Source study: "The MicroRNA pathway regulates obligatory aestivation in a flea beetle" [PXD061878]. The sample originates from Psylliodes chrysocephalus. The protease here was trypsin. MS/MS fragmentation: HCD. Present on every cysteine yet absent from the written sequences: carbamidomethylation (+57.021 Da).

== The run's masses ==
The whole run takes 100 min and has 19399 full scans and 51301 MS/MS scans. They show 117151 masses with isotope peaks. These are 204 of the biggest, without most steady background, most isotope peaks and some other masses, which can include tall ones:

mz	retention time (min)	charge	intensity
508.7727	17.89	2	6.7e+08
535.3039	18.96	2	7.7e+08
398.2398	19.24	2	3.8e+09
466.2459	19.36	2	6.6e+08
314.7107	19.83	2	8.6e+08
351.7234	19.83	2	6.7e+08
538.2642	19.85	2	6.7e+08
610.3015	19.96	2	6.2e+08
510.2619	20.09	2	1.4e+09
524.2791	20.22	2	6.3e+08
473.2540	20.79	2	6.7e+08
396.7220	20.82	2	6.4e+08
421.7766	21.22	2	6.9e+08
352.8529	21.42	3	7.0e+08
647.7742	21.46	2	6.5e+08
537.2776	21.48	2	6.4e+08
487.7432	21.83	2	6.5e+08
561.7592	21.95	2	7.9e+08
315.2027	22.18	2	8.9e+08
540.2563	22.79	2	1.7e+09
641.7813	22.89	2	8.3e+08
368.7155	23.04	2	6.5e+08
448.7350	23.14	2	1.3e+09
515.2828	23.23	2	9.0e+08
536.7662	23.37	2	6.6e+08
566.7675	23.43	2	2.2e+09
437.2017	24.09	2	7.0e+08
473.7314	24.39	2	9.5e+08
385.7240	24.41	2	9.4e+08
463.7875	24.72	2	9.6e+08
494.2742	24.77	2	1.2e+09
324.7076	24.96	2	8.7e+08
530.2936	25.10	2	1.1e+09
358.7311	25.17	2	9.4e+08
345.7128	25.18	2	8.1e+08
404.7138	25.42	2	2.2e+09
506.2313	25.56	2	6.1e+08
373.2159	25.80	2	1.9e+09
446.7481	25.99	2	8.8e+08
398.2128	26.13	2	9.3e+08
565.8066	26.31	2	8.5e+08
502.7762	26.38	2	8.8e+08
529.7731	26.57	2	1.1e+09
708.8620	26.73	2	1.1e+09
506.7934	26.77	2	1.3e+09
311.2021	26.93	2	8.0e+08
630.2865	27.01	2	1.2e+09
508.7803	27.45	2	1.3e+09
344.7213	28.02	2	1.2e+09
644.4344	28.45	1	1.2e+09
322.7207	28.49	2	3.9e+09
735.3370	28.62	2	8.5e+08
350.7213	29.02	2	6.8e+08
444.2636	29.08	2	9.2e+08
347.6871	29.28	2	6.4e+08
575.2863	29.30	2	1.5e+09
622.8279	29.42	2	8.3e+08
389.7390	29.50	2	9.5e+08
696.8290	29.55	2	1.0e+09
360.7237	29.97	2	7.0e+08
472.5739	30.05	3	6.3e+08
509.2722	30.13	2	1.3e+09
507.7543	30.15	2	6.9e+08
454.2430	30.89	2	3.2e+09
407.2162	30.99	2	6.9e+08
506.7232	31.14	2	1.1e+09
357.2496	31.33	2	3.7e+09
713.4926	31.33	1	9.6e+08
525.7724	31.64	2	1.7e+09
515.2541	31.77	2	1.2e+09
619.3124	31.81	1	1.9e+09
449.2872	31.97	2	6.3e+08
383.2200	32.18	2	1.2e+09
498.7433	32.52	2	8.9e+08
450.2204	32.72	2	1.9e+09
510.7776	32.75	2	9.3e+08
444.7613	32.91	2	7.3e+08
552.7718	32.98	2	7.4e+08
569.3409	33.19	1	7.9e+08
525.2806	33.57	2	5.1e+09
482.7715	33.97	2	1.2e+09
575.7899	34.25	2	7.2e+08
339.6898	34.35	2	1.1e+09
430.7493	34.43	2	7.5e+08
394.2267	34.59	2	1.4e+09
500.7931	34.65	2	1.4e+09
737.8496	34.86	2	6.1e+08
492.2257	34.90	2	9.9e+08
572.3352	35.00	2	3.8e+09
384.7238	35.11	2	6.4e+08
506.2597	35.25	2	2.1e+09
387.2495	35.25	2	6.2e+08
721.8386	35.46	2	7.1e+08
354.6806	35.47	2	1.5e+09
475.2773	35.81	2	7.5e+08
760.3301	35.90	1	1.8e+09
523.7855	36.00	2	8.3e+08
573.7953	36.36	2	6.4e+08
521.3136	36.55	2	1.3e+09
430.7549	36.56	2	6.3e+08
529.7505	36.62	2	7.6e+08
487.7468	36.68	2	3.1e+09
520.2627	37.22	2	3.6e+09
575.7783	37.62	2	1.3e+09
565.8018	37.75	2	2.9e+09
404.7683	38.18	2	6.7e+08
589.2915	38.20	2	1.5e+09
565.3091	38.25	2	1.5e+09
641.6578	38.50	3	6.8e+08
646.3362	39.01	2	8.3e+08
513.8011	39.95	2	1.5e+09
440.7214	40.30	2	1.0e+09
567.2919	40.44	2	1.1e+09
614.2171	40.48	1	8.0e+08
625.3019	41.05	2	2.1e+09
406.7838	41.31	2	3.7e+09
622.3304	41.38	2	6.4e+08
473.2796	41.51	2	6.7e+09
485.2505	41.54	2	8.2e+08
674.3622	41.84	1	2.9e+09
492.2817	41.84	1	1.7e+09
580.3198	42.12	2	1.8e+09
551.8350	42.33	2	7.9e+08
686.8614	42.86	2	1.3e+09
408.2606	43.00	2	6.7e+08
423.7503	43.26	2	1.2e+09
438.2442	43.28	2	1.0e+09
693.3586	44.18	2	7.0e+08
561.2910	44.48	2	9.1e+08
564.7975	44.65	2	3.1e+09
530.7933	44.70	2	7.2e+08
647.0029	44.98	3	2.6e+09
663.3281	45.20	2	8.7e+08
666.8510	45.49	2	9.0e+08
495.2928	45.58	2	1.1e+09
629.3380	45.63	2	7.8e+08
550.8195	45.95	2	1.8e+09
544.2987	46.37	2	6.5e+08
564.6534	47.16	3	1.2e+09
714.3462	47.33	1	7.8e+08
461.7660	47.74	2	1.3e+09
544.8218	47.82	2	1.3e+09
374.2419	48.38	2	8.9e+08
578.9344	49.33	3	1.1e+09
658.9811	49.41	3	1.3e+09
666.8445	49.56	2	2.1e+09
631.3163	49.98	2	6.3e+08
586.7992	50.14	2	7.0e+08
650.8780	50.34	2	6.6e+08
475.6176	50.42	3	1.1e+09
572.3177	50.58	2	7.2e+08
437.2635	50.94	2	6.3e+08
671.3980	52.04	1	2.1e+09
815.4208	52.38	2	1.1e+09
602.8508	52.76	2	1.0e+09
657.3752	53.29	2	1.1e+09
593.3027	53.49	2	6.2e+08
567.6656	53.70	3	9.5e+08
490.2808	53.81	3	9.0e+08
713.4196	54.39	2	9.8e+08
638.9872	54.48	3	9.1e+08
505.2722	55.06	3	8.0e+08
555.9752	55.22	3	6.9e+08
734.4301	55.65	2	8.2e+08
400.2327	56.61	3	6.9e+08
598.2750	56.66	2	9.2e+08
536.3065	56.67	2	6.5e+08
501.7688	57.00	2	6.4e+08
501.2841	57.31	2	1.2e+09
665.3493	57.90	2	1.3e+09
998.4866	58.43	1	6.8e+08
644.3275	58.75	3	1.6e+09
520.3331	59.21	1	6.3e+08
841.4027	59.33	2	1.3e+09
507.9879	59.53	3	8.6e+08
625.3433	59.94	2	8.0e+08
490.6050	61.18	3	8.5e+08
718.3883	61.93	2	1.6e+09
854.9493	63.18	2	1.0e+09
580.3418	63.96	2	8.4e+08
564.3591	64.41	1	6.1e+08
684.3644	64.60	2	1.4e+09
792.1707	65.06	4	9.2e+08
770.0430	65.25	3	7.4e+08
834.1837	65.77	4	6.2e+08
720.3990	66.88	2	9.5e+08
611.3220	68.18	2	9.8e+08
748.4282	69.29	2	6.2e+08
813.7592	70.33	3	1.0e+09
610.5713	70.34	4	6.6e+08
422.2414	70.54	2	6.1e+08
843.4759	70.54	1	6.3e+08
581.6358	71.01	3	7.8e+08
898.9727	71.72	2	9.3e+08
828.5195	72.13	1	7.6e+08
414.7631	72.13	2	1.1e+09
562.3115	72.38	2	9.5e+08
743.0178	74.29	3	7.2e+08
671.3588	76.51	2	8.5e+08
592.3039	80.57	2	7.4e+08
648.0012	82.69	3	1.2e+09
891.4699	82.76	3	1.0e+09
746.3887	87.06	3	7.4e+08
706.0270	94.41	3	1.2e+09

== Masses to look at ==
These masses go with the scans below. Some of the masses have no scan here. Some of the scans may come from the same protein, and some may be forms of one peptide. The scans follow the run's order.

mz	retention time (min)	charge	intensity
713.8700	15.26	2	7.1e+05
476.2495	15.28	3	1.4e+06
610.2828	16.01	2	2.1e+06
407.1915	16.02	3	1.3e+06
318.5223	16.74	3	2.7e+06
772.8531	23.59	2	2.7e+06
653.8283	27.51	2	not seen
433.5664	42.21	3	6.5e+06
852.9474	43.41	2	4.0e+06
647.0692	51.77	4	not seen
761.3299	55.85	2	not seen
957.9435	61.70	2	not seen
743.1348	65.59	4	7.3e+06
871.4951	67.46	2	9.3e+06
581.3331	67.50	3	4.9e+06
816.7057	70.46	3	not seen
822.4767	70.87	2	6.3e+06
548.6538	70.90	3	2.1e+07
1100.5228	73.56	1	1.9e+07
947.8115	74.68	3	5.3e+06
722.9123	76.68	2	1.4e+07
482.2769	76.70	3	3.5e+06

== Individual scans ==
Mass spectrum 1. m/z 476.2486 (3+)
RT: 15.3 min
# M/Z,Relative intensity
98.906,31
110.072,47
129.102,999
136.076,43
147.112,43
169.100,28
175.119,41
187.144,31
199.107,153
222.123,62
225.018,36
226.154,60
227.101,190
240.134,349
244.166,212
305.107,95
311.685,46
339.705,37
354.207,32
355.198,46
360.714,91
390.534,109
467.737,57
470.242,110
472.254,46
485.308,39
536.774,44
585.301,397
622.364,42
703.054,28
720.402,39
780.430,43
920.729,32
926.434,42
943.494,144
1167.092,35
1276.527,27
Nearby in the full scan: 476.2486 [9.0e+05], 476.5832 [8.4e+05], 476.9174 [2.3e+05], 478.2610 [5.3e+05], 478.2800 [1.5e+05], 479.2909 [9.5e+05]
Explained peaks: 147.11 is y1+ | 244.17 is y2+ | 485.31 is y4+ | 622.36 is y5+ | 311.69 is y5++ | 780.43 is y7+ | 943.49 is y8+ | 472.25 is y8++ | 536.77 is y9++ | 585.30 is y10++ | 390.53 is y10+++ | 355.20 is b3+ | 129.10 is y1-H2O+ | 226.15 is y2-H2O+ | 240.13 is b2-H2O+ | 169.10 is b3-H2O++ | 470.24 is prec-H2O+++ | 199.11 is PE-CO internal | 227.10 is PE internal | 110.07 is immonium H | 136.08 is immonium Y
Candidates, best first:
1. EKPEYASHIQPK	0.99
Source protein: Spectrin beta chain (PSYICH_LOCUS1264, A0A9P0CIG6)

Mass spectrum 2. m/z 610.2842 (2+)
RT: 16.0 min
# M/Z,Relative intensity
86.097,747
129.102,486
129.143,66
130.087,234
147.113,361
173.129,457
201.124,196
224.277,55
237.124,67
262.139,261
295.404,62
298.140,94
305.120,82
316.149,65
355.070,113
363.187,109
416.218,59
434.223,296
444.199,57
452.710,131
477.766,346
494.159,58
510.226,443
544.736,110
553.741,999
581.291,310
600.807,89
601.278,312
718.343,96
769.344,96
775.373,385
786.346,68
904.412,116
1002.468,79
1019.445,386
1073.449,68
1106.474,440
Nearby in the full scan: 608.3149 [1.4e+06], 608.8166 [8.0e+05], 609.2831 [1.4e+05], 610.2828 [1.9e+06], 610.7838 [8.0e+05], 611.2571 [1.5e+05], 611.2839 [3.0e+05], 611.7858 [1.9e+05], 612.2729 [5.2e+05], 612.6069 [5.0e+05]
Explained peaks: 147.11 is y1+ | 262.14 is y2+ | 363.19 is y3+ | 434.22 is y4+ | 581.29 is y5+ | 718.34 is y6+ | 775.37 is y7+ | 904.41 is y8+ | 452.71 is y8++ | 1019.45 is y9+ | 510.23 is y9++ | 1106.47 is y10+ | 553.74 is y10++ | 201.12 is b2+ | 316.15 is b3+ | 786.35 is b7+ | 1073.45 is b10+ | 129.10 is y1-H2O+ | 130.09 is y1-NH3+ | 416.22 is y4-H2O+ | 444.20 is y8-NH3++ | 544.74 is y10-H2O++ | 298.14 is b3-H2O+ | 173.13 is a2+ | 601.28 is prec-H2O++ | 86.10 is immonium L/I
Candidates, best first:
1. LSDEGHFATDK	0.99
Source protein: Spectrin beta chain (PSYICH_LOCUS1264, A0A9P0CIG6)

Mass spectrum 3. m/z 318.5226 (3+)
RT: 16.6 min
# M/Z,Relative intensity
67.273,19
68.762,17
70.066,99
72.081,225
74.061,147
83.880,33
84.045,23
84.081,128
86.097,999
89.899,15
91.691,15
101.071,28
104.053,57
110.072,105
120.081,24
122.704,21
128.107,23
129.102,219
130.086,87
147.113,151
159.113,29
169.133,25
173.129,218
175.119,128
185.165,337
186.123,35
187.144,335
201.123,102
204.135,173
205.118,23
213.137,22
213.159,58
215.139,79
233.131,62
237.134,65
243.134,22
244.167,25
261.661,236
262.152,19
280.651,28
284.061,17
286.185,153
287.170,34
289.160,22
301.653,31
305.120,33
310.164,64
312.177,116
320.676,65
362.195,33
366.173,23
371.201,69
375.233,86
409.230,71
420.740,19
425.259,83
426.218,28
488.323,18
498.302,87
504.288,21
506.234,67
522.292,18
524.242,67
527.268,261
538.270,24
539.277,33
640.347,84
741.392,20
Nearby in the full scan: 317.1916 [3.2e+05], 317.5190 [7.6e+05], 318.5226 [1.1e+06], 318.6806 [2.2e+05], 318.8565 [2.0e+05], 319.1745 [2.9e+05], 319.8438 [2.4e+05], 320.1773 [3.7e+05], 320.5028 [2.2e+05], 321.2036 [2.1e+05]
Explained peaks: 175.12 is y1+ | 312.18 is y2+ | 426.22 is y3+ | 527.27 is y4+ | 640.35 is y5+ | 320.68 is y5++ | 741.39 is y6+ | 371.20 is y6++ | 420.74 is y7++ | 213.16 is b2+ | 362.20 is y6-H2O++ | 185.17 is a2+ | 173.13 is VT-CO internal | 187.14 is TL-CO internal | 201.12 is VT internal | 215.14 is TL internal | 72.08 is immonium V | 74.06 is immonium T | 86.10 is immonium L/I | 110.07 is immonium H
Candidates, best first:
1. LVTLTNHR	0.99
Source protein: Spectrin beta chain (PSYICH_LOCUS1264, A0A9P0CIG6)

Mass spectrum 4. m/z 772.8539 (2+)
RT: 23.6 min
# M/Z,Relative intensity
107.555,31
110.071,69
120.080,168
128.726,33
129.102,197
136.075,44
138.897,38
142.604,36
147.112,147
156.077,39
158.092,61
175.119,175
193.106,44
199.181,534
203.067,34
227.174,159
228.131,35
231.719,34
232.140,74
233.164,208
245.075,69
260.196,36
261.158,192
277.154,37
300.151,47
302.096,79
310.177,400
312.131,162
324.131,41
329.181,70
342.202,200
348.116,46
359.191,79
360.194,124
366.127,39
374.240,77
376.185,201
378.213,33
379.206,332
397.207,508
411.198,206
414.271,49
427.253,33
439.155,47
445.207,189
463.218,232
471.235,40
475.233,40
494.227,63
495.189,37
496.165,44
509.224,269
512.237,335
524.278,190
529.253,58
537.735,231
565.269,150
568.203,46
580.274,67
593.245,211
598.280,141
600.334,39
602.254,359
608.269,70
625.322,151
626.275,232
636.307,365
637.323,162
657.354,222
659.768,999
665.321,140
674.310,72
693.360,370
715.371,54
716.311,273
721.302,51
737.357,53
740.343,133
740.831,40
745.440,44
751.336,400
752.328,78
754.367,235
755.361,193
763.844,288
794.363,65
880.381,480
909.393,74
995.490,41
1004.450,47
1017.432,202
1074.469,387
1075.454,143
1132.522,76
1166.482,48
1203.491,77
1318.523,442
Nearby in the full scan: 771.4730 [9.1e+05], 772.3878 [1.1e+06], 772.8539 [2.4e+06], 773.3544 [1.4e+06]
Explained peaks: 175.12 is y1+ | 232.14 is y2+ | 379.21 is y3+ | 565.27 is y5+ | 636.31 is y6+ | 751.34 is y7+ | 880.38 is y8+ | 1017.43 is y9+ | 509.22 is y9++ | 1074.47 is y10+ | 537.74 is y10++ | 1203.49 is y11+ | 602.25 is y11++ | 1318.52 is y12+ | 659.77 is y12++ | 716.31 is y13++ | 227.17 is b2+ | 342.20 is b3+ | 665.32 is b6+ | 794.36 is b7+ | 909.39 is b8+ | 1166.48 is b11+ | 158.09 is y1-NH3+ | 593.25 is y11-H2O++ | 199.18 is a2+ | 763.84 is prec-H2O++ | 245.08 is DE internal | 302.10 is DEG internal | 324.13 is EGH internal | 439.16 is DEGH internal | 110.07 is immonium H | 120.08 is immonium F
Candidates, best first:
1. LIDEGHEDAGEFGR	0.99
Source protein: Spectrin beta chain (PSYICH_LOCUS1264, A0A9P0CIG6)

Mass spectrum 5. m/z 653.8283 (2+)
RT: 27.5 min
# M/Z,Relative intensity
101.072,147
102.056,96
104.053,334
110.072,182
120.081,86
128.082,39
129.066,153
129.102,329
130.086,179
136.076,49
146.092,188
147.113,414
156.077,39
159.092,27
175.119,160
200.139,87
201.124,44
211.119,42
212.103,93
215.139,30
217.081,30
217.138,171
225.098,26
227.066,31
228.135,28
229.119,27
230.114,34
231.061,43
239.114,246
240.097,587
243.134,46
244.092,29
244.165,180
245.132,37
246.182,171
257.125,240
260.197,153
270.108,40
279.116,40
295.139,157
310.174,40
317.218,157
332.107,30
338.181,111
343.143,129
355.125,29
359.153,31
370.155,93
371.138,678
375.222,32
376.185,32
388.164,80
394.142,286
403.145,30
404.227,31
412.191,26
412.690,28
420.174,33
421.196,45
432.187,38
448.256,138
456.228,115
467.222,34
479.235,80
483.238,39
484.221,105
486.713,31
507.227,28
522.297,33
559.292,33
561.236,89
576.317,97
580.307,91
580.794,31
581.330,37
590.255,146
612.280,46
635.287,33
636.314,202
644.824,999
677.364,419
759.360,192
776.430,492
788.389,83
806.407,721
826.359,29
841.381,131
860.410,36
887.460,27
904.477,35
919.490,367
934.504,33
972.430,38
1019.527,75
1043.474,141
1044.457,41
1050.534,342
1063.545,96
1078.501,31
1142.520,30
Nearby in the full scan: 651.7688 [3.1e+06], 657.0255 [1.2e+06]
Explained peaks: 147.11 is y1+ | 246.18 is y2+ | 317.22 is y3+ | 448.26 is y4+ | 576.32 is y5+ | 677.36 is y6+ | 806.41 is y7+ | 919.49 is y8+ | 1050.53 is y9+ | 257.13 is b2+ | 388.16 is b3+ | 129.10 is y1-H2O+ | 130.09 is y1-NH3+ | 559.29 is y5-NH3+ | 788.39 is y7-H2O+ | 580.79 is y10-H2O++ | 239.11 is b2-H2O+ | 240.10 is b2-NH3+ | 370.16 is b3-H2O+ | 371.14 is b3-NH3+ | 483.24 is b4-H2O+ | 484.22 is b4-NH3+ | 612.28 is b5-H2O+ | 841.38 is b7-H2O+ | 972.43 is b8-H2O+ | 1044.46 is b9-NH3+ | 101.07 is a1+ | 644.82 is prec-H2O++ | 212.10 is TQ-H2O internal | 215.14 is IE-CO internal | 217.14 is MI-CO internal | 230.11 is TQ internal | 243.13 is IE internal | 245.13 is MI internal | 432.19 is TQMA internal | 102.06 is immonium E | 104.05 is immonium M
Candidates, best first:
1. QQMIETQMAVK	0.99
Source protein: Spectrin beta chain (PSYICH_LOCUS1264, A0A9P0CIG6)

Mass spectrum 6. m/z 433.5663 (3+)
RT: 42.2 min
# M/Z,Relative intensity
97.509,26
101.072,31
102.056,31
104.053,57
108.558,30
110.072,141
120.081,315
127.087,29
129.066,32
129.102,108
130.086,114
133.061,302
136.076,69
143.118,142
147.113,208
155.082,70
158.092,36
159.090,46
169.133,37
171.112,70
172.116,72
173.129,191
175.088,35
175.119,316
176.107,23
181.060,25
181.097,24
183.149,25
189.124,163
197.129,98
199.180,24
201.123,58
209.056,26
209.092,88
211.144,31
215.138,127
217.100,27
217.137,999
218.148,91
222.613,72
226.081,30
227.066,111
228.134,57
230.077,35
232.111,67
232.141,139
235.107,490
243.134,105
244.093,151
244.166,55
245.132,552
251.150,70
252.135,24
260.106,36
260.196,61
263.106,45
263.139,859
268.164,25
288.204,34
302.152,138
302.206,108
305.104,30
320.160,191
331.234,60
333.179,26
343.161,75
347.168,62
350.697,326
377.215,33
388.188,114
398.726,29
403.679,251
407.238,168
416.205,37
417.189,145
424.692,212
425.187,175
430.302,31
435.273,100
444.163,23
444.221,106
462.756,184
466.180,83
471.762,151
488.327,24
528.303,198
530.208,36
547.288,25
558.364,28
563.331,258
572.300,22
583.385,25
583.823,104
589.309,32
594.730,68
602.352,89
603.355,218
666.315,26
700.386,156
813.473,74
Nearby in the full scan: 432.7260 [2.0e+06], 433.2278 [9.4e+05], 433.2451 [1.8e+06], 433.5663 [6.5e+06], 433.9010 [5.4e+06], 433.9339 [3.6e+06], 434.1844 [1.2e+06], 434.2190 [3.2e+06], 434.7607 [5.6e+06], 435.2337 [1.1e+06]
Explained peaks: 175.12 is y1+ | 288.20 is y2+ | 435.27 is y3+ | 563.33 is y4+ | 700.39 is y5+ | 350.70 is y5++ | 813.47 is y6+ | 407.24 is y6++ | 471.76 is y7++ | 528.30 is y8++ | 244.09 is b2+ | 158.09 is y1-NH3+ | 398.73 is y6-NH3++ | 462.76 is y7-H2O++ | 583.82 is y9-NH3++ | 226.08 is b2-H2O+ | 227.07 is b2-NH3+ | 101.07 is immonium Q | 102.06 is immonium E | 110.07 is immonium H | 120.08 is immonium F
Candidates, best first:
1. DQLELHQFLR	0.99
Source protein: Spectrin beta chain (PSYICH_LOCUS1264, A0A9P0CIG6)

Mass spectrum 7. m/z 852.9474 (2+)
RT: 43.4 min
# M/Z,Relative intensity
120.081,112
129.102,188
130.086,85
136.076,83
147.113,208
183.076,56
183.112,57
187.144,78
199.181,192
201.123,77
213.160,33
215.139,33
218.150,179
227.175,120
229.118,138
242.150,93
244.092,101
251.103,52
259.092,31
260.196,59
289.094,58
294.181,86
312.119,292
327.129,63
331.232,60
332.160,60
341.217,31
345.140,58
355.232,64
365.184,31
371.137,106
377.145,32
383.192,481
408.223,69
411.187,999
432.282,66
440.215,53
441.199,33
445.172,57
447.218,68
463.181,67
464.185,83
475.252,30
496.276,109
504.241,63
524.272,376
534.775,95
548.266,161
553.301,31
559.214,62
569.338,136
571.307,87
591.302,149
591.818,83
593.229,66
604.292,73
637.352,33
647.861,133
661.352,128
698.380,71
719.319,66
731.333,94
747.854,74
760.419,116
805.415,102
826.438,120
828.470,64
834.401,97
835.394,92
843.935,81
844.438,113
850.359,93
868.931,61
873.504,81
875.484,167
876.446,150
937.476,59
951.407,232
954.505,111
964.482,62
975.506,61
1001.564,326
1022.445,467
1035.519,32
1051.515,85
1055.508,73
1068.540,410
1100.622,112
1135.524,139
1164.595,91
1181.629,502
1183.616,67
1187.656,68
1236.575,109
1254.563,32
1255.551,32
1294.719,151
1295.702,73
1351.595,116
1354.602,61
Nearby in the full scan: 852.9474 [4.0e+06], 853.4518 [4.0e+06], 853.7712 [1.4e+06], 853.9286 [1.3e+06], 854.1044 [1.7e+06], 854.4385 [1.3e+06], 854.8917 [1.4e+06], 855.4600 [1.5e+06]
Explained peaks: 147.11 is y1+ | 218.15 is y2+ | 331.23 is y3+ | 432.28 is y4+ | 569.34 is y5+ | 698.38 is y6+ | 826.44 is y7+ | 954.51 is y8+ | 1068.54 is y9+ | 534.78 is y9++ | 1181.63 is y10+ | 1294.72 is y11+ | 647.86 is y11++ | 183.08 is b2+ | 312.12 is b3+ | 411.19 is b4+ | 524.27 is b5+ | 637.35 is b6+ | 129.10 is y1-H2O+ | 130.09 is y1-NH3+ | 201.12 is y2-NH3+ | 937.48 is y8-NH3+ | 1051.52 is y9-NH3+ | 1164.60 is y10-NH3+ | 383.19 is a4+ | 496.28 is a5+ | 843.94 is prec-H2O++ | 844.44 is prec-NH3++ | 341.22 is ILN internal
Candidates, best first:
1. [Gln->pyro-Glu]-QAEVILNQQEHTLAK	0.99
Source protein: Spectrin beta chain (PSYICH_LOCUS1264, A0A9P0CIG6)
Probably co-isolated: LDSDSSVGAIVITGNEK, 2+, precursor 852.94. Ions: 229.12 is b2+ | 447.22 is y4+ | 548.27 is y5+ | 661.35 is y6+ | 760.42 is y7+ | 873.50 is y8+ | 1001.56 is y10+ | 1187.66 is y12+

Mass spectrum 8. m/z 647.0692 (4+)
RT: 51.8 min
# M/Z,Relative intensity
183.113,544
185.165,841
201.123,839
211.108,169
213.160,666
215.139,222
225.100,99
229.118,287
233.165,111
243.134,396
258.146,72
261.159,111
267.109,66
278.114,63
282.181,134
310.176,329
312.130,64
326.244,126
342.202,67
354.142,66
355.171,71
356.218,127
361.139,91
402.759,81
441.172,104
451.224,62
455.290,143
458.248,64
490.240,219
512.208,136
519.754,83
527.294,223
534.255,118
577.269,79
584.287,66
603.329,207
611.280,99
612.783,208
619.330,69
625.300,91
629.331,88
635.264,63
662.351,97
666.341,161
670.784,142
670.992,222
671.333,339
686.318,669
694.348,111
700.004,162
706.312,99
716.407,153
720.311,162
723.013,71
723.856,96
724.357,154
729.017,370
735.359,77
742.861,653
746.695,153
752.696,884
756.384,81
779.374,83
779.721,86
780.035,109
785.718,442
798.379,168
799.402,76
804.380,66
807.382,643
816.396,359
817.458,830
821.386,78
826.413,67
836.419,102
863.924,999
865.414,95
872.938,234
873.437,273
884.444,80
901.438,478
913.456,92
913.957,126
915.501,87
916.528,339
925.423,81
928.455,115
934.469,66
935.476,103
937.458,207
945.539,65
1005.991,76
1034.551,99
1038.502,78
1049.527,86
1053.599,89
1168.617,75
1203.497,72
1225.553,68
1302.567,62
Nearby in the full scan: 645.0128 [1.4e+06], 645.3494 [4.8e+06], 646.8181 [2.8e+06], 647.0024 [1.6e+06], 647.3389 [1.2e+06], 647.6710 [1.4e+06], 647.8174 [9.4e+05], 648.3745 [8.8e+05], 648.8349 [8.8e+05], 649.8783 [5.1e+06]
Explained peaks: 490.24 is y3+ | 603.33 is y4+ | 716.41 is y5+ | 817.46 is y6+ | 916.53 is y7+ | 1053.60 is y8+ | 527.29 is y8++ | 1168.62 is y9+ | 666.34 is y10++ | 723.86 is y11++ | 816.40 is y13++ | 872.94 is y14++ | 937.46 is y15++ | 1005.99 is y16++ | 670.99 is y16+++ | 700.00 is y17+++ | 729.02 is y18+++ | 752.70 is y19+++ | 785.72 is y20+++ | 229.12 is b2+ | 779.37 is y12-NH3++ | 807.38 is y13-H2O++ | 863.92 is y14-H2O++ | 928.46 is y15-H2O++ | 211.11 is b2-H2O+ | 310.18 is b3-H2O+ | 821.39 is b8-H2O+ | 934.47 is b9-H2O+ | 925.42 is b17-H2O++ | 1038.50 is b19-H2O++ | 201.12 is a2+ | 215.14 is TL internal | 225.10 is SH internal | 243.13 is EL internal | 258.15 is VAS internal | 267.11 is HE internal | 312.13 is SSH internal | 354.14 is SHE internal | 441.17 is SSHE internal | 724.36 is y11++ iso1 | 873.44 is y14++ iso1 | 935.48 is b9-H2O+ iso1
Candidates, best first:
1. EVVASSHELGQDYDHVTLLWER at M+2	0.99
Source protein: Spectrin beta chain (PSYICH_LOCUS1264, A0A9P0CIG6)

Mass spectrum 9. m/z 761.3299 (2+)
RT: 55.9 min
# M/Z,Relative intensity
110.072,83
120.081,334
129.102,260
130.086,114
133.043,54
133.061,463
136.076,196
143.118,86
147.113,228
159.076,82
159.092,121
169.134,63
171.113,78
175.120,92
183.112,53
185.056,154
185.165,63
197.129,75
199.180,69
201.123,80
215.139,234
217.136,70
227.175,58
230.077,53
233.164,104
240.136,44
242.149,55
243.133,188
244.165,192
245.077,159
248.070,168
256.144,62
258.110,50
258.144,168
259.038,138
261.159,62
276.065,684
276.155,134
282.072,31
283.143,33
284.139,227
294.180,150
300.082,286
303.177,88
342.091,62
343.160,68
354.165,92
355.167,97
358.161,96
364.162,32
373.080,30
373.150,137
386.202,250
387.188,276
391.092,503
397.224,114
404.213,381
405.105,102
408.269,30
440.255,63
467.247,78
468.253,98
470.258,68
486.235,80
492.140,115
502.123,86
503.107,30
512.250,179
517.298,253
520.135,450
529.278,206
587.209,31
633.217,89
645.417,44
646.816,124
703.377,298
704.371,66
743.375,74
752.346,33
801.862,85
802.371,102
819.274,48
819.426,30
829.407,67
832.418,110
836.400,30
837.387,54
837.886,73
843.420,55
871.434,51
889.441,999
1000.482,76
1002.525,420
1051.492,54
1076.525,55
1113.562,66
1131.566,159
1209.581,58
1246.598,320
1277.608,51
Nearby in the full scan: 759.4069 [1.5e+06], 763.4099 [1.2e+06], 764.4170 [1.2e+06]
Explained peaks: 147.11 is y1+ | 276.16 is y2+ | 404.21 is y3+ | 517.30 is y4+ | 703.38 is y5+ | 832.42 is y6+ | 889.44 is y7+ | 1002.53 is y8+ | 1131.57 is y9+ | 1246.60 is y10+ | 276.07 is b2+ | 391.09 is b3+ | 520.14 is b4+ | 633.22 is b5+ | 819.27 is b7+ | 129.10 is y1-H2O+ | 130.09 is y1-NH3+ | 258.14 is y2-H2O+ | 386.20 is y3-H2O+ | 387.19 is y3-NH3+ | 871.43 is y7-H2O+ | 1113.56 is y9-H2O+ | 373.08 is b3-H2O+ | 502.12 is b4-H2O+ | 248.07 is a2+ | 492.14 is a4+ | 143.12 is LG-CO internal | 171.11 is LG internal | 215.14 is EL-CO internal | 242.15 is IQ internal | 243.13 is EL internal | 245.08 is DE internal | 258.11 is QE internal | 358.16 is DEL internal | 373.15 is GEW internal | 405.11 is CDE internal | 486.24 is LGEW internal | 133.04 is immonium C(cam) | 159.09 is immonium W
Candidates, best first:
1. DCDELGEWIQEK	0.99
Source protein: Spectrin beta chain (PSYICH_LOCUS1264, A0A9P0CIG6)

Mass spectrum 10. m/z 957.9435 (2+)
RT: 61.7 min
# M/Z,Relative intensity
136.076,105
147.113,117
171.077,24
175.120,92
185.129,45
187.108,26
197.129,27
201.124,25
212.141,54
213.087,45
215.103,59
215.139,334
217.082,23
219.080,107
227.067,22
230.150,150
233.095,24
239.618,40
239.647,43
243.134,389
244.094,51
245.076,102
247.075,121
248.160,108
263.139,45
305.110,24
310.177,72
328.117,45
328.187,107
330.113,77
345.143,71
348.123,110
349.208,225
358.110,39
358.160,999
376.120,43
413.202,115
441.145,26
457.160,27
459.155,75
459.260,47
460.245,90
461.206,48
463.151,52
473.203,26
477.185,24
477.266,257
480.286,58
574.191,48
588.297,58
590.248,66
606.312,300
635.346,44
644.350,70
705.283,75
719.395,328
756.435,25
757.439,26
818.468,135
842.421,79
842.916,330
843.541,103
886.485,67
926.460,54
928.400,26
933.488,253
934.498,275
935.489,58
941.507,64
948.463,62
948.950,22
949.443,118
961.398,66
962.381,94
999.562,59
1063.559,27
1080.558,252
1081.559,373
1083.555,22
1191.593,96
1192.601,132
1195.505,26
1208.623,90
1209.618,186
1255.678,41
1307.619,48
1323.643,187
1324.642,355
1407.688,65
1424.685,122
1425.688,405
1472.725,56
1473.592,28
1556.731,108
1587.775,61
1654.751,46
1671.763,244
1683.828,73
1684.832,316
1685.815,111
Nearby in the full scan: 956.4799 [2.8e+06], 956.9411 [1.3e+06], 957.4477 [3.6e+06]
Explained peaks: 147.11 is y1+ | 248.16 is y2+ | 349.21 is y3+ | 477.27 is y4+ | 606.31 is y5+ | 719.40 is y6+ | 818.47 is y7+ | 933.49 is y8+ | 1080.56 is y9+ | 1208.62 is y10+ | 1323.64 is y11+ | 1424.69 is y12+ | 243.13 is b2+ | 358.16 is b3+ | 590.25 is b5+ | 230.15 is y2-H2O+ | 459.26 is y4-H2O+ | 460.25 is y4-NH3+ | 588.30 is y5-H2O+ | 1191.59 is y10-NH3+ | 215.14 is a2+ | 187.11 is DV-CO internal | 215.10 is DV internal | 217.08 is TD internal | 219.08 is DM-CO internal | 227.07 is ED-H2O internal | 233.10 is MT internal | 244.09 is DQ internal | 245.08 is ED internal | 247.08 is DM internal | 328.19 is DVL internal | 330.11 is DMT-H2O internal | 345.14 is TDQ internal | 348.12 is DMT internal | 376.12 is EDM internal | 463.15 is DMTD internal | 934.50 is y8+ iso1 | 1081.56 is y9+ iso1 | 1192.60 is y10-NH3+ iso1 | 1209.62 is y10+ iso1 | 1324.64 is y11+ iso1 | 1425.69 is y12+ iso1
Candidates, best first:
1. IEDMTDQFDVLEQTTK at M+2	0.70
2. IEDMTDQ[Deamidated]FDVLEQTTK at M+1	0.20
A deamidated peptide is hard to tell from a heavier isotope of the unmodified one.
Source protein: Spectrin beta chain (PSYICH_LOCUS1264, A0A9P0CIG6)

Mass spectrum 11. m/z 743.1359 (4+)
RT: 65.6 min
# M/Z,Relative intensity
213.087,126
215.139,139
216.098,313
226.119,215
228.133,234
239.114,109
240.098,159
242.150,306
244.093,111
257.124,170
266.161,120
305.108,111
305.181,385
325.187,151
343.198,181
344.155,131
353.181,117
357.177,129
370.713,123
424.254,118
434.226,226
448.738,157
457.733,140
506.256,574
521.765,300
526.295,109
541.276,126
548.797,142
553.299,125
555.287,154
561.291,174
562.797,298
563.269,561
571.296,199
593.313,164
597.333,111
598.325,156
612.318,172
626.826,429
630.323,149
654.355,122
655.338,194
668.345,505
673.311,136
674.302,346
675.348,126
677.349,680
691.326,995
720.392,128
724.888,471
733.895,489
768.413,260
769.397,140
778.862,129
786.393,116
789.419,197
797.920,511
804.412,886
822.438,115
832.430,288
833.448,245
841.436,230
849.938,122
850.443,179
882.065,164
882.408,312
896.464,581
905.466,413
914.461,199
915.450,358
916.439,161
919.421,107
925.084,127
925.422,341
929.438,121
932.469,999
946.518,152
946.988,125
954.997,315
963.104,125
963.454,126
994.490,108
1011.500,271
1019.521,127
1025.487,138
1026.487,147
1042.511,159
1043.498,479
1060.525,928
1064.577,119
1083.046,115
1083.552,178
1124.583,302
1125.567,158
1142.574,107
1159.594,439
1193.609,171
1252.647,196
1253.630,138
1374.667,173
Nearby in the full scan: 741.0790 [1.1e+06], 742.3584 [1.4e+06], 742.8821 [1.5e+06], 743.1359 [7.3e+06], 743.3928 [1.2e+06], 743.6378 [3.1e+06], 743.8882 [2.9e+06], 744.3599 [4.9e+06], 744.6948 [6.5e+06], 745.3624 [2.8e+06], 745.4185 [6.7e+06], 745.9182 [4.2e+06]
Explained peaks: 305.18 is y3+ | 434.23 is y4+ | 563.27 is y5+ | 691.33 is y6+ | 804.41 is y7+ | 932.47 is y8+ | 1060.53 is y9+ | 1159.59 is y10+ | 266.16 is b2+ | 655.34 is b5+ | 768.41 is b6+ | 896.46 is b7+ | 448.74 is b7++ | 1011.50 is b8+ | 506.26 is b8++ | 1124.58 is b9+ | 562.80 is b9++ | 1252.65 is b10+ | 626.83 is b10++ | 677.35 is b11++ | 733.90 is b12++ | 797.92 is b13++ | 841.44 is b14++ | 561.29 is b14+++ | 905.47 is b15++ | 955.00 is b16++ | 1083.05 is b18++ | 673.31 is y6-H2O+ | 674.30 is y6-NH3+ | 786.39 is y7-H2O+ | 914.46 is y8-H2O+ | 915.45 is y8-NH3+ | 457.73 is y8-H2O++ | 1042.51 is y9-H2O+ | 1043.50 is y9-NH3+ | 521.77 is y9-H2O++ | 1142.57 is y10-NH3+ | 571.30 is y10-H2O++ | 849.94 is y15-H2O++ | 668.35 is b11-H2O++ | 724.89 is b12-H2O++ | 832.43 is b14-H2O++ | 215.14 is TL internal | 216.10 is QS internal | 228.13 is QV internal | 242.15 is LQ internal | 244.09 is QD internal | 257.12 is QQ internal | 325.19 is LQT-H2O internal | 343.20 is LQT internal | 344.16 is QSQ internal | 357.18 is LQD internal | 850.44 is y15-H2O++ iso1 | 1083.55 is b18++ iso1
Candidates, best first:
1. KHQNFLQDLQTLQSQVQQIQEESAK at M+1	0.99
Source protein: Spectrin beta chain (PSYICH_LOCUS1264, A0A9P0CIG6)

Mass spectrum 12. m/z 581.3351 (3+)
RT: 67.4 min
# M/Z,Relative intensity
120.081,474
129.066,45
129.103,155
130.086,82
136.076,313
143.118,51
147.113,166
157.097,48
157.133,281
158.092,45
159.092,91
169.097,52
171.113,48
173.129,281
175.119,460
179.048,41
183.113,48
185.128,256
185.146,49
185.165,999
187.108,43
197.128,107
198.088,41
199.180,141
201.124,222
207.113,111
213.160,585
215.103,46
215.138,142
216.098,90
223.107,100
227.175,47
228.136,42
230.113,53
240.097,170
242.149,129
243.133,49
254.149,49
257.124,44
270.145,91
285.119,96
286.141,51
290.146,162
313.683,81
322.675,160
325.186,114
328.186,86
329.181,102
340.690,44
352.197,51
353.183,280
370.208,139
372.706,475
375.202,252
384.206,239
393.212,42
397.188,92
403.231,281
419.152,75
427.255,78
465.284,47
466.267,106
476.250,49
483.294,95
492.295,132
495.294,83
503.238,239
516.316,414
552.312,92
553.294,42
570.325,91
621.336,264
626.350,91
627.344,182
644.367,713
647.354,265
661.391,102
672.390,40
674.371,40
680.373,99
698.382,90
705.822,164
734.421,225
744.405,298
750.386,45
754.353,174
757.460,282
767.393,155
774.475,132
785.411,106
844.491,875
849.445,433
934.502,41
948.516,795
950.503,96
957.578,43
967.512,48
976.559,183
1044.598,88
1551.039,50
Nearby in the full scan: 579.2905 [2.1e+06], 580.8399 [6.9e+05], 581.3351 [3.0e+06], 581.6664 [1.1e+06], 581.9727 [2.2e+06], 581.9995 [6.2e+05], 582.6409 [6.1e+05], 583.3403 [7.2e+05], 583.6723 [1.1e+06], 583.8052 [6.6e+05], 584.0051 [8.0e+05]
Explained peaks: 175.12 is y1+ | 290.15 is y2+ | 403.23 is y3+ | 516.32 is y4+ | 644.37 is y5+ | 757.46 is y6+ | 844.49 is y7+ | 957.58 is y8+ | 1044.60 is y9+ | 257.12 is b2+ | 370.21 is b3+ | 483.29 is b4+ | 570.33 is b5+ | 698.38 is b6+ | 785.41 is b7+ | 158.09 is y1-NH3+ | 626.35 is y5-H2O+ | 627.34 is y5-NH3+ | 313.68 is y5-H2O++ | 621.34 is y11-H2O++ | 734.42 is y13-H2O++ | 240.10 is b2-NH3+ | 352.20 is b3-H2O+ | 353.18 is b3-NH3+ | 465.28 is b4-H2O+ | 466.27 is b4-NH3+ | 552.31 is b5-H2O+ | 553.29 is b5-NH3+ | 680.37 is b6-H2O+ | 767.39 is b7-H2O+ | 967.51 is b9-H2O+ | 329.18 is LSQ internal
Candidates, best first:
1. QQLLSQSLSLQLLDR	0.90
Source protein: Spectrin beta chain (PSYICH_LOCUS1264, A0A9P0CIG6)

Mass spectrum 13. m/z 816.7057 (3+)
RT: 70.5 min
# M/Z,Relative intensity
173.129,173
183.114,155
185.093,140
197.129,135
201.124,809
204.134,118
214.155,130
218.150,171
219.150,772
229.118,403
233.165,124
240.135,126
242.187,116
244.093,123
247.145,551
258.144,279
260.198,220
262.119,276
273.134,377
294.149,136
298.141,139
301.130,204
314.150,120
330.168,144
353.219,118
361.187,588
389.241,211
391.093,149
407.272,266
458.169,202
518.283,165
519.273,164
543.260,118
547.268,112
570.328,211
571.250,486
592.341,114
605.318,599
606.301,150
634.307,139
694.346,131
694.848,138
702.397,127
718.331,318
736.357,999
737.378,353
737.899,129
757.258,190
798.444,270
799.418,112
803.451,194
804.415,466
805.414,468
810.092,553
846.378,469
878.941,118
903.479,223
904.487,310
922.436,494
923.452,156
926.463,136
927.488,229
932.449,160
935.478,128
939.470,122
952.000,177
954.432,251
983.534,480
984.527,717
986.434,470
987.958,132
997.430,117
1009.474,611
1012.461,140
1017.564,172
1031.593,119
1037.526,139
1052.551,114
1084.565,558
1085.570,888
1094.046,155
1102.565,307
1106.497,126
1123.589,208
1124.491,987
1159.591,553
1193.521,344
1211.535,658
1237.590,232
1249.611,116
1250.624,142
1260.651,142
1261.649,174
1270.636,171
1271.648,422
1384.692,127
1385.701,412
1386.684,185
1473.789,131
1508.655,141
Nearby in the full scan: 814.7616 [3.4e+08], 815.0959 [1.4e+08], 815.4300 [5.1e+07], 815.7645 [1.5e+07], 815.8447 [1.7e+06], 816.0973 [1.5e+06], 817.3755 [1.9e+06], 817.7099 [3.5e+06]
Explained peaks: 389.24 is y3+ | 518.28 is y4+ | 605.32 is y5+ | 736.36 is y6+ | 922.44 is y7+ | 1009.47 is y8+ | 1124.49 is y9+ | 1237.59 is y10+ | 997.43 is y16++ | 229.12 is b2+ | 592.34 is b5+ | 1211.54 is b10+ | 258.14 is y2-H2O+ | 718.33 is y6-H2O+ | 1106.50 is y9-H2O+ | 702.40 is b6-H2O+ | 803.45 is b7-H2O+ | 804.42 is b7-NH3+ | 1193.52 is b10-H2O+ | 1508.66 is b13-H2O+ | 201.12 is a2+ | 330.17 is SEL internal | 391.09 is CDD internal | 805.41 is b7-NH3+ iso1
Candidates, best first:
1. EVLIHQTCDDIDSWMSELEK	0.99
Source protein: Spectrin beta chain (PSYICH_LOCUS1264, A0A9P0CIG6)

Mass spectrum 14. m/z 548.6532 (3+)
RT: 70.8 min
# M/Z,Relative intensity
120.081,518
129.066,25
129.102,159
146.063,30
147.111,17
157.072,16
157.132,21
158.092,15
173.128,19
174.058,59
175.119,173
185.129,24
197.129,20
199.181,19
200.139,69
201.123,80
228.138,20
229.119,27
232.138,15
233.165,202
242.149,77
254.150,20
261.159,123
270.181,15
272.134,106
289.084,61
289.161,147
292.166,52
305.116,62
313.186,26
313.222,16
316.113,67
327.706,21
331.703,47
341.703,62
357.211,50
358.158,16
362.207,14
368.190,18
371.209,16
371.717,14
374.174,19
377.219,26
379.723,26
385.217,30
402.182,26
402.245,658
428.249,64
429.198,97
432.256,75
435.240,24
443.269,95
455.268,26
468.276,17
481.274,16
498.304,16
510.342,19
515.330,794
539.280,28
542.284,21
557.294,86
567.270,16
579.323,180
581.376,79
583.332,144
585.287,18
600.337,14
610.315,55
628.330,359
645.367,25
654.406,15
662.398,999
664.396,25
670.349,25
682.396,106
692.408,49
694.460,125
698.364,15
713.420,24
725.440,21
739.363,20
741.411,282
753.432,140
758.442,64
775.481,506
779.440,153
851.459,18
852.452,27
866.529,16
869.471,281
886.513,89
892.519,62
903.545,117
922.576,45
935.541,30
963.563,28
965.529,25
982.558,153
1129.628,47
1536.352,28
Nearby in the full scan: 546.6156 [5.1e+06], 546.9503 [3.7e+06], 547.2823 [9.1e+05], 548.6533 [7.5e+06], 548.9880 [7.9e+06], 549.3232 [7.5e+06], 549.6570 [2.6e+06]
Explained peaks: 175.12 is y1+ | 289.16 is y2+ | 402.25 is y3+ | 515.33 is y4+ | 662.40 is y5+ | 331.70 is y5++ | 775.48 is y6+ | 903.55 is y7+ | 200.14 is b2+ | 313.22 is b3+ | 428.25 is b4+ | 557.29 is b5+ | 628.33 is b6+ | 741.41 is b7+ | 371.21 is b7++ | 869.47 is b8+ | 435.24 is b8++ | 982.56 is b9+ | 1129.63 is b10+ | 158.09 is y1-NH3+ | 272.13 is y2-NH3+ | 385.22 is y3-NH3+ | 498.30 is y4-NH3+ | 645.37 is y5-NH3+ | 886.51 is y7-NH3+ | 600.34 is y10-NH3++ | 539.28 is b5-H2O+ | 610.32 is b6-H2O+ | 362.21 is b7-H2O++ | 851.46 is b8-H2O+ | 852.45 is b8-NH3+ | 965.53 is b9-NH3+ | 713.42 is a7+ | 157.13 is AL-CO internal | 185.13 is AL internal | 201.12 is LD-CO internal | 229.12 is LD internal | 233.17 is LF-CO internal | 242.15 is LQ internal | 261.16 is LF internal | 313.19 is ALQ internal | 316.11 is DEA internal | 357.21 is KLD internal | 358.16 is LDE internal | 429.20 is LDEA internal | 120.08 is immonium F
Candidates, best first:
1. AKLDEALQLFLLNR	0.98
Source protein: Spectrin beta chain (PSYICH_LOCUS1264, A0A9P0CIG6)

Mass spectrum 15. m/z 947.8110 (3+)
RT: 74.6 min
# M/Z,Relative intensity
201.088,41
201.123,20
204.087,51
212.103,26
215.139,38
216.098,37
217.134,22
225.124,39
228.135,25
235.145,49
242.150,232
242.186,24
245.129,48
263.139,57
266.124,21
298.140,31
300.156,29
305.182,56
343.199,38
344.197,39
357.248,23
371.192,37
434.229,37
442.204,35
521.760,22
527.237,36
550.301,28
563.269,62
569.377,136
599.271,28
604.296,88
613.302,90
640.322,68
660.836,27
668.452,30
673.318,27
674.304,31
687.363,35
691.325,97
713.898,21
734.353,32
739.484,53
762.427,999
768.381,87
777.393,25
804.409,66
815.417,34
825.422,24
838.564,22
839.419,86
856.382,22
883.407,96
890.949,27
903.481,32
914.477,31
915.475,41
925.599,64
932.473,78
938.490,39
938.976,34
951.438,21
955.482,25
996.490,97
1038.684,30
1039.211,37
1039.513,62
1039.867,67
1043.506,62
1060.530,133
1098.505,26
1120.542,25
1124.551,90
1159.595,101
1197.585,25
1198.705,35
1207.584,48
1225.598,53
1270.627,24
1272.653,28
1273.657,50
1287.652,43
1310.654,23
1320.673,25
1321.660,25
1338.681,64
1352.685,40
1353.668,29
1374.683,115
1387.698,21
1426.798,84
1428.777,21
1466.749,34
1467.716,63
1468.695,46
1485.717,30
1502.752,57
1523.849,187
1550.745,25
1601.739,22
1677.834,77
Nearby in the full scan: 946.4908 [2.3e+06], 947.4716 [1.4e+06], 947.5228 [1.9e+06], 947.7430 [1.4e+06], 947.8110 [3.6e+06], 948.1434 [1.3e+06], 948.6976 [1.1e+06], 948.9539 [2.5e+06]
Explained peaks: 305.18 is y3+ | 434.23 is y4+ | 563.27 is y5+ | 691.33 is y6+ | 804.41 is y7+ | 932.47 is y8+ | 1060.53 is y9+ | 1159.60 is y10+ | 1287.65 is y11+ | 1374.68 is y12+ | 1502.75 is y13+ | 266.12 is b2+ | 527.24 is b4+ | 640.32 is b5+ | 768.38 is b6+ | 883.41 is b7+ | 442.20 is b7++ | 996.49 is b8+ | 1124.55 is b9+ | 1225.60 is b10+ | 613.30 is b10++ | 1338.68 is b11+ | 1466.75 is b12+ | 777.39 is b13++ | 890.95 is b15++ | 201.12 is y2-NH3+ | 673.32 is y6-H2O+ | 674.30 is y6-NH3+ | 1043.51 is y9-NH3+ | 521.76 is y9-H2O++ | 1270.63 is y11-NH3+ | 1485.72 is y13-NH3+ | 1207.58 is b10-H2O+ | 604.30 is b10-H2O++ | 1320.67 is b11-H2O+ | 1321.66 is b11-NH3+ | 660.84 is b11-H2O++ | 343.20 is LQT internal | 371.19 is IQE internal
Candidates, best first:
1. HQNFLQDLQTLQSQVQQIQEESAK at M+1	0.99
Source protein: Spectrin beta chain (PSYICH_LOCUS1264, A0A9P0CIG6)

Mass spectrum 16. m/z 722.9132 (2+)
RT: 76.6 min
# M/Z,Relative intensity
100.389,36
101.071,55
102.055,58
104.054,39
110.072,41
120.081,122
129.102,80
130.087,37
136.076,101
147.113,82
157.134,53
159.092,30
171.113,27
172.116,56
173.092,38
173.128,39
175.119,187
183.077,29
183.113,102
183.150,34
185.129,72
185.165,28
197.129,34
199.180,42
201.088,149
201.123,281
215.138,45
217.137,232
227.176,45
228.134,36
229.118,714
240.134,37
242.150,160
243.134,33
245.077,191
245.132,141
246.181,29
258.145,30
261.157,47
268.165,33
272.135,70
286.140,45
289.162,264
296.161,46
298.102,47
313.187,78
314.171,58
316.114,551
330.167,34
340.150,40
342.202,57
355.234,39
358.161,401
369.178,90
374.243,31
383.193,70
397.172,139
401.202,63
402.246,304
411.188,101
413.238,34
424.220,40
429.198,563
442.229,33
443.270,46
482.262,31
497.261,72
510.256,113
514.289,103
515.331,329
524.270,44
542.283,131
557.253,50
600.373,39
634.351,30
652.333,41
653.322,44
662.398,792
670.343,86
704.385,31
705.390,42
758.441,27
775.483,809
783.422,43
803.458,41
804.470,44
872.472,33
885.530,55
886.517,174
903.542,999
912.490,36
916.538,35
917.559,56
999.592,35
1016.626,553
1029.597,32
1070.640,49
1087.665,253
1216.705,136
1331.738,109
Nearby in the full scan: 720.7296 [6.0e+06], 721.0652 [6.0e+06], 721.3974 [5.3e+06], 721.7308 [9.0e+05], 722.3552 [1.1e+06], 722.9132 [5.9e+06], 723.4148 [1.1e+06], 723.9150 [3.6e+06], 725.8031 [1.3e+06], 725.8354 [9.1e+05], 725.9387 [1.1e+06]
Compared with scan 14, this peptide measures about 199.13 Da lighter. The peaks in common include scan 14's y1+, y2+, y3+, y4+, y5+, y6+ and y7+. Moved by the same mass: scan 14's b4+ to 229.12 (b2+ here), b5+ to 358.16 (b3+ here), b6+ to 429.20 (b4+ here), b7+ to 542.28 (b5+ here), b8+ to 670.34 (b6+ here).
Explained peaks: 175.12 is y1+ | 289.16 is y2+ | 402.25 is y3+ | 515.33 is y4+ | 662.40 is y5+ | 775.48 is y6+ | 903.54 is y7+ | 1016.63 is y8+ | 1087.67 is y9+ | 1216.71 is y10+ | 1331.74 is y11+ | 229.12 is b2+ | 358.16 is b3+ | 429.20 is b4+ | 542.28 is b5+ | 670.34 is b6+ | 783.42 is b7+ | 272.14 is y2-NH3+ | 886.52 is y7-NH3+ | 999.59 is y8-NH3+ | 1070.64 is y9-NH3+ | 340.15 is b3-H2O+ | 411.19 is b4-H2O+ | 524.27 is b5-H2O+ | 652.33 is b6-H2O+ | 912.49 is b8-H2O+ | 201.12 is a2+ | 330.17 is a3+ | 401.20 is a4+ | 514.29 is a5+ | 157.13 is AL-CO internal | 173.09 is EA-CO internal | 183.08 is EA-H2O internal | 185.13 is AL internal | 199.18 is LL-CO internal | 201.09 is EA internal | 227.18 is LL internal | 228.13 is LN internal | 242.15 is LQ internal | 245.08 is DE internal | 296.16 is EAL-H2O internal | 298.10 is DEA-H2O internal | 313.19 is ALQ internal | 314.17 is EAL internal | 316.11 is DEA internal | 355.23 is LQL internal | 374.24 is LFL internal | 442.23 is EALQ internal | 101.07 is immonium Q | 102.06 is immonium E | 120.08 is immonium F
Candidates, best first:
1. LDEALQLFLLNR	0.99
Source protein: Spectrin beta chain (PSYICH_LOCUS1264, A0A9P0CIG6)

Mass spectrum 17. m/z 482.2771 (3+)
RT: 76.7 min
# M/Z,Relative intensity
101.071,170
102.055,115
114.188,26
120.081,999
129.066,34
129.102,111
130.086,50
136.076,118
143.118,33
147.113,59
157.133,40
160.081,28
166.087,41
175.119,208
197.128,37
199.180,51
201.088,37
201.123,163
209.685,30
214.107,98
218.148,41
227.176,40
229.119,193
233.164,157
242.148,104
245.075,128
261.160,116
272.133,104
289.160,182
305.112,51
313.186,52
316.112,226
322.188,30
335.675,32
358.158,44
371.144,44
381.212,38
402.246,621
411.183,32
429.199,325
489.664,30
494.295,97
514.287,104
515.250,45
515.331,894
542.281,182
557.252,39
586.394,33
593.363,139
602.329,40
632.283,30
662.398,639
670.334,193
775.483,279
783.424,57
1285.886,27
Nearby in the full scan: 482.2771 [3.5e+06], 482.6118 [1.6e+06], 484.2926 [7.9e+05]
The same neutral mass as scan 16, at another charge and at about the same time. The peaks in common include scan 16's b6+, b7+, y1+, y2+, y3+, y4+, y5+ and y6+.
Explained peaks: 175.12 is y1+ | 289.16 is y2+ | 402.25 is y3+ | 515.33 is y4+ | 662.40 is y5+ | 775.48 is y6+ | 229.12 is b2+ | 358.16 is b3+ | 429.20 is b4+ | 542.28 is b5+ | 670.33 is b6+ | 783.42 is b7+ | 272.13 is y2-NH3+ | 411.18 is b4-H2O+ | 201.12 is a2+ | 514.29 is a5+ | 199.18 is LL-CO internal | 201.09 is EA internal | 227.18 is LL internal | 233.16 is LF-CO internal | 242.15 is LQ internal | 245.08 is DE internal | 261.16 is LF internal | 313.19 is ALQ internal | 316.11 is DEA internal | 101.07 is immonium Q | 102.06 is immonium E | 120.08 is immonium F
Candidates, best first:
1. LDEALQLFLLNR	0.99
Source protein: Spectrin beta chain (PSYICH_LOCUS1264, A0A9P0CIG6)

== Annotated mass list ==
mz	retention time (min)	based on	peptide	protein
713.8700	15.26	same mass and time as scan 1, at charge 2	EKPEYASHIQPK	Spectrin beta chain (A0A9P0CIG6)
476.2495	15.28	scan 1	EKPEYASHIQPK	Spectrin beta chain (A0A9P0CIG6)
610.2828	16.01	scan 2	LSDEGHFATDK	Spectrin beta chain (A0A9P0CIG6)
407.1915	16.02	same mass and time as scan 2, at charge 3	LSDEGHFATDK	Spectrin beta chain (A0A9P0CIG6)
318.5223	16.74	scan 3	LVTLTNHR	Spectrin beta chain (A0A9P0CIG6)
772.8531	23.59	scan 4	LIDEGHEDAGEFGR	Spectrin beta chain (A0A9P0CIG6)
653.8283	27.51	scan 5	QQMIETQMAVK	Spectrin beta chain (A0A9P0CIG6)
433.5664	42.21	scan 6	DQLELHQFLR	Spectrin beta chain (A0A9P0CIG6)
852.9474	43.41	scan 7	[Gln->pyro-Glu]-QAEVILNQQEHTLAK	Spectrin beta chain (A0A9P0CIG6)
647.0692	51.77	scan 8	EVVASSHELGQDYDHVTLLWER at M+2	Spectrin beta chain (A0A9P0CIG6)
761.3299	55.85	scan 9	DCDELGEWIQEK	Spectrin beta chain (A0A9P0CIG6)
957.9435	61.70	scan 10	IEDMTDQFDVLEQTTK at M+2 (uncertain)	Spectrin beta chain (A0A9P0CIG6)
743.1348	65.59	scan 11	KHQNFLQDLQTLQSQVQQIQEESAK at M+1	Spectrin beta chain (A0A9P0CIG6)
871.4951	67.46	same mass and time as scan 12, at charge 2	QQLLSQSLSLQLLDR	Spectrin beta chain (A0A9P0CIG6)
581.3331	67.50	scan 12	QQLLSQSLSLQLLDR	Spectrin beta chain (A0A9P0CIG6)
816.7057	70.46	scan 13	EVLIHQTCDDIDSWMSELEK	Spectrin beta chain (A0A9P0CIG6)
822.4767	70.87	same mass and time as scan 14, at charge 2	AKLDEALQLFLLNR	Spectrin beta chain (A0A9P0CIG6)
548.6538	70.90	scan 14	AKLDEALQLFLLNR	Spectrin beta chain (A0A9P0CIG6)
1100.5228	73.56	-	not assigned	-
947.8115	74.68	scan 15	HQNFLQDLQTLQSQVQQIQEESAK at M+1	Spectrin beta chain (A0A9P0CIG6)
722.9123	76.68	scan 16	LDEALQLFLLNR	Spectrin beta chain (A0A9P0CIG6)
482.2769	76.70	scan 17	LDEALQLFLLNR	Spectrin beta chain (A0A9P0CIG6)

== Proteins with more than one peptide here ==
- Scans 1, 2, 3, 4, 5, 6, 7, 8, 9, 10, 11, 12, 13, 14, 15, 16 and 17: 16 peptides of Spectrin beta chain (PSYICH_LOCUS1264, A0A9P0CIG6). These scans cover residues 1161-1175, 1179-1193, 1234-1244, 1272-1293, 1342-1369, 1381-1400, 1421-1431, 1552-1565, 1692-1705, 1718-1739, 1845-1869 and 1992-1999 of its 2371 residues.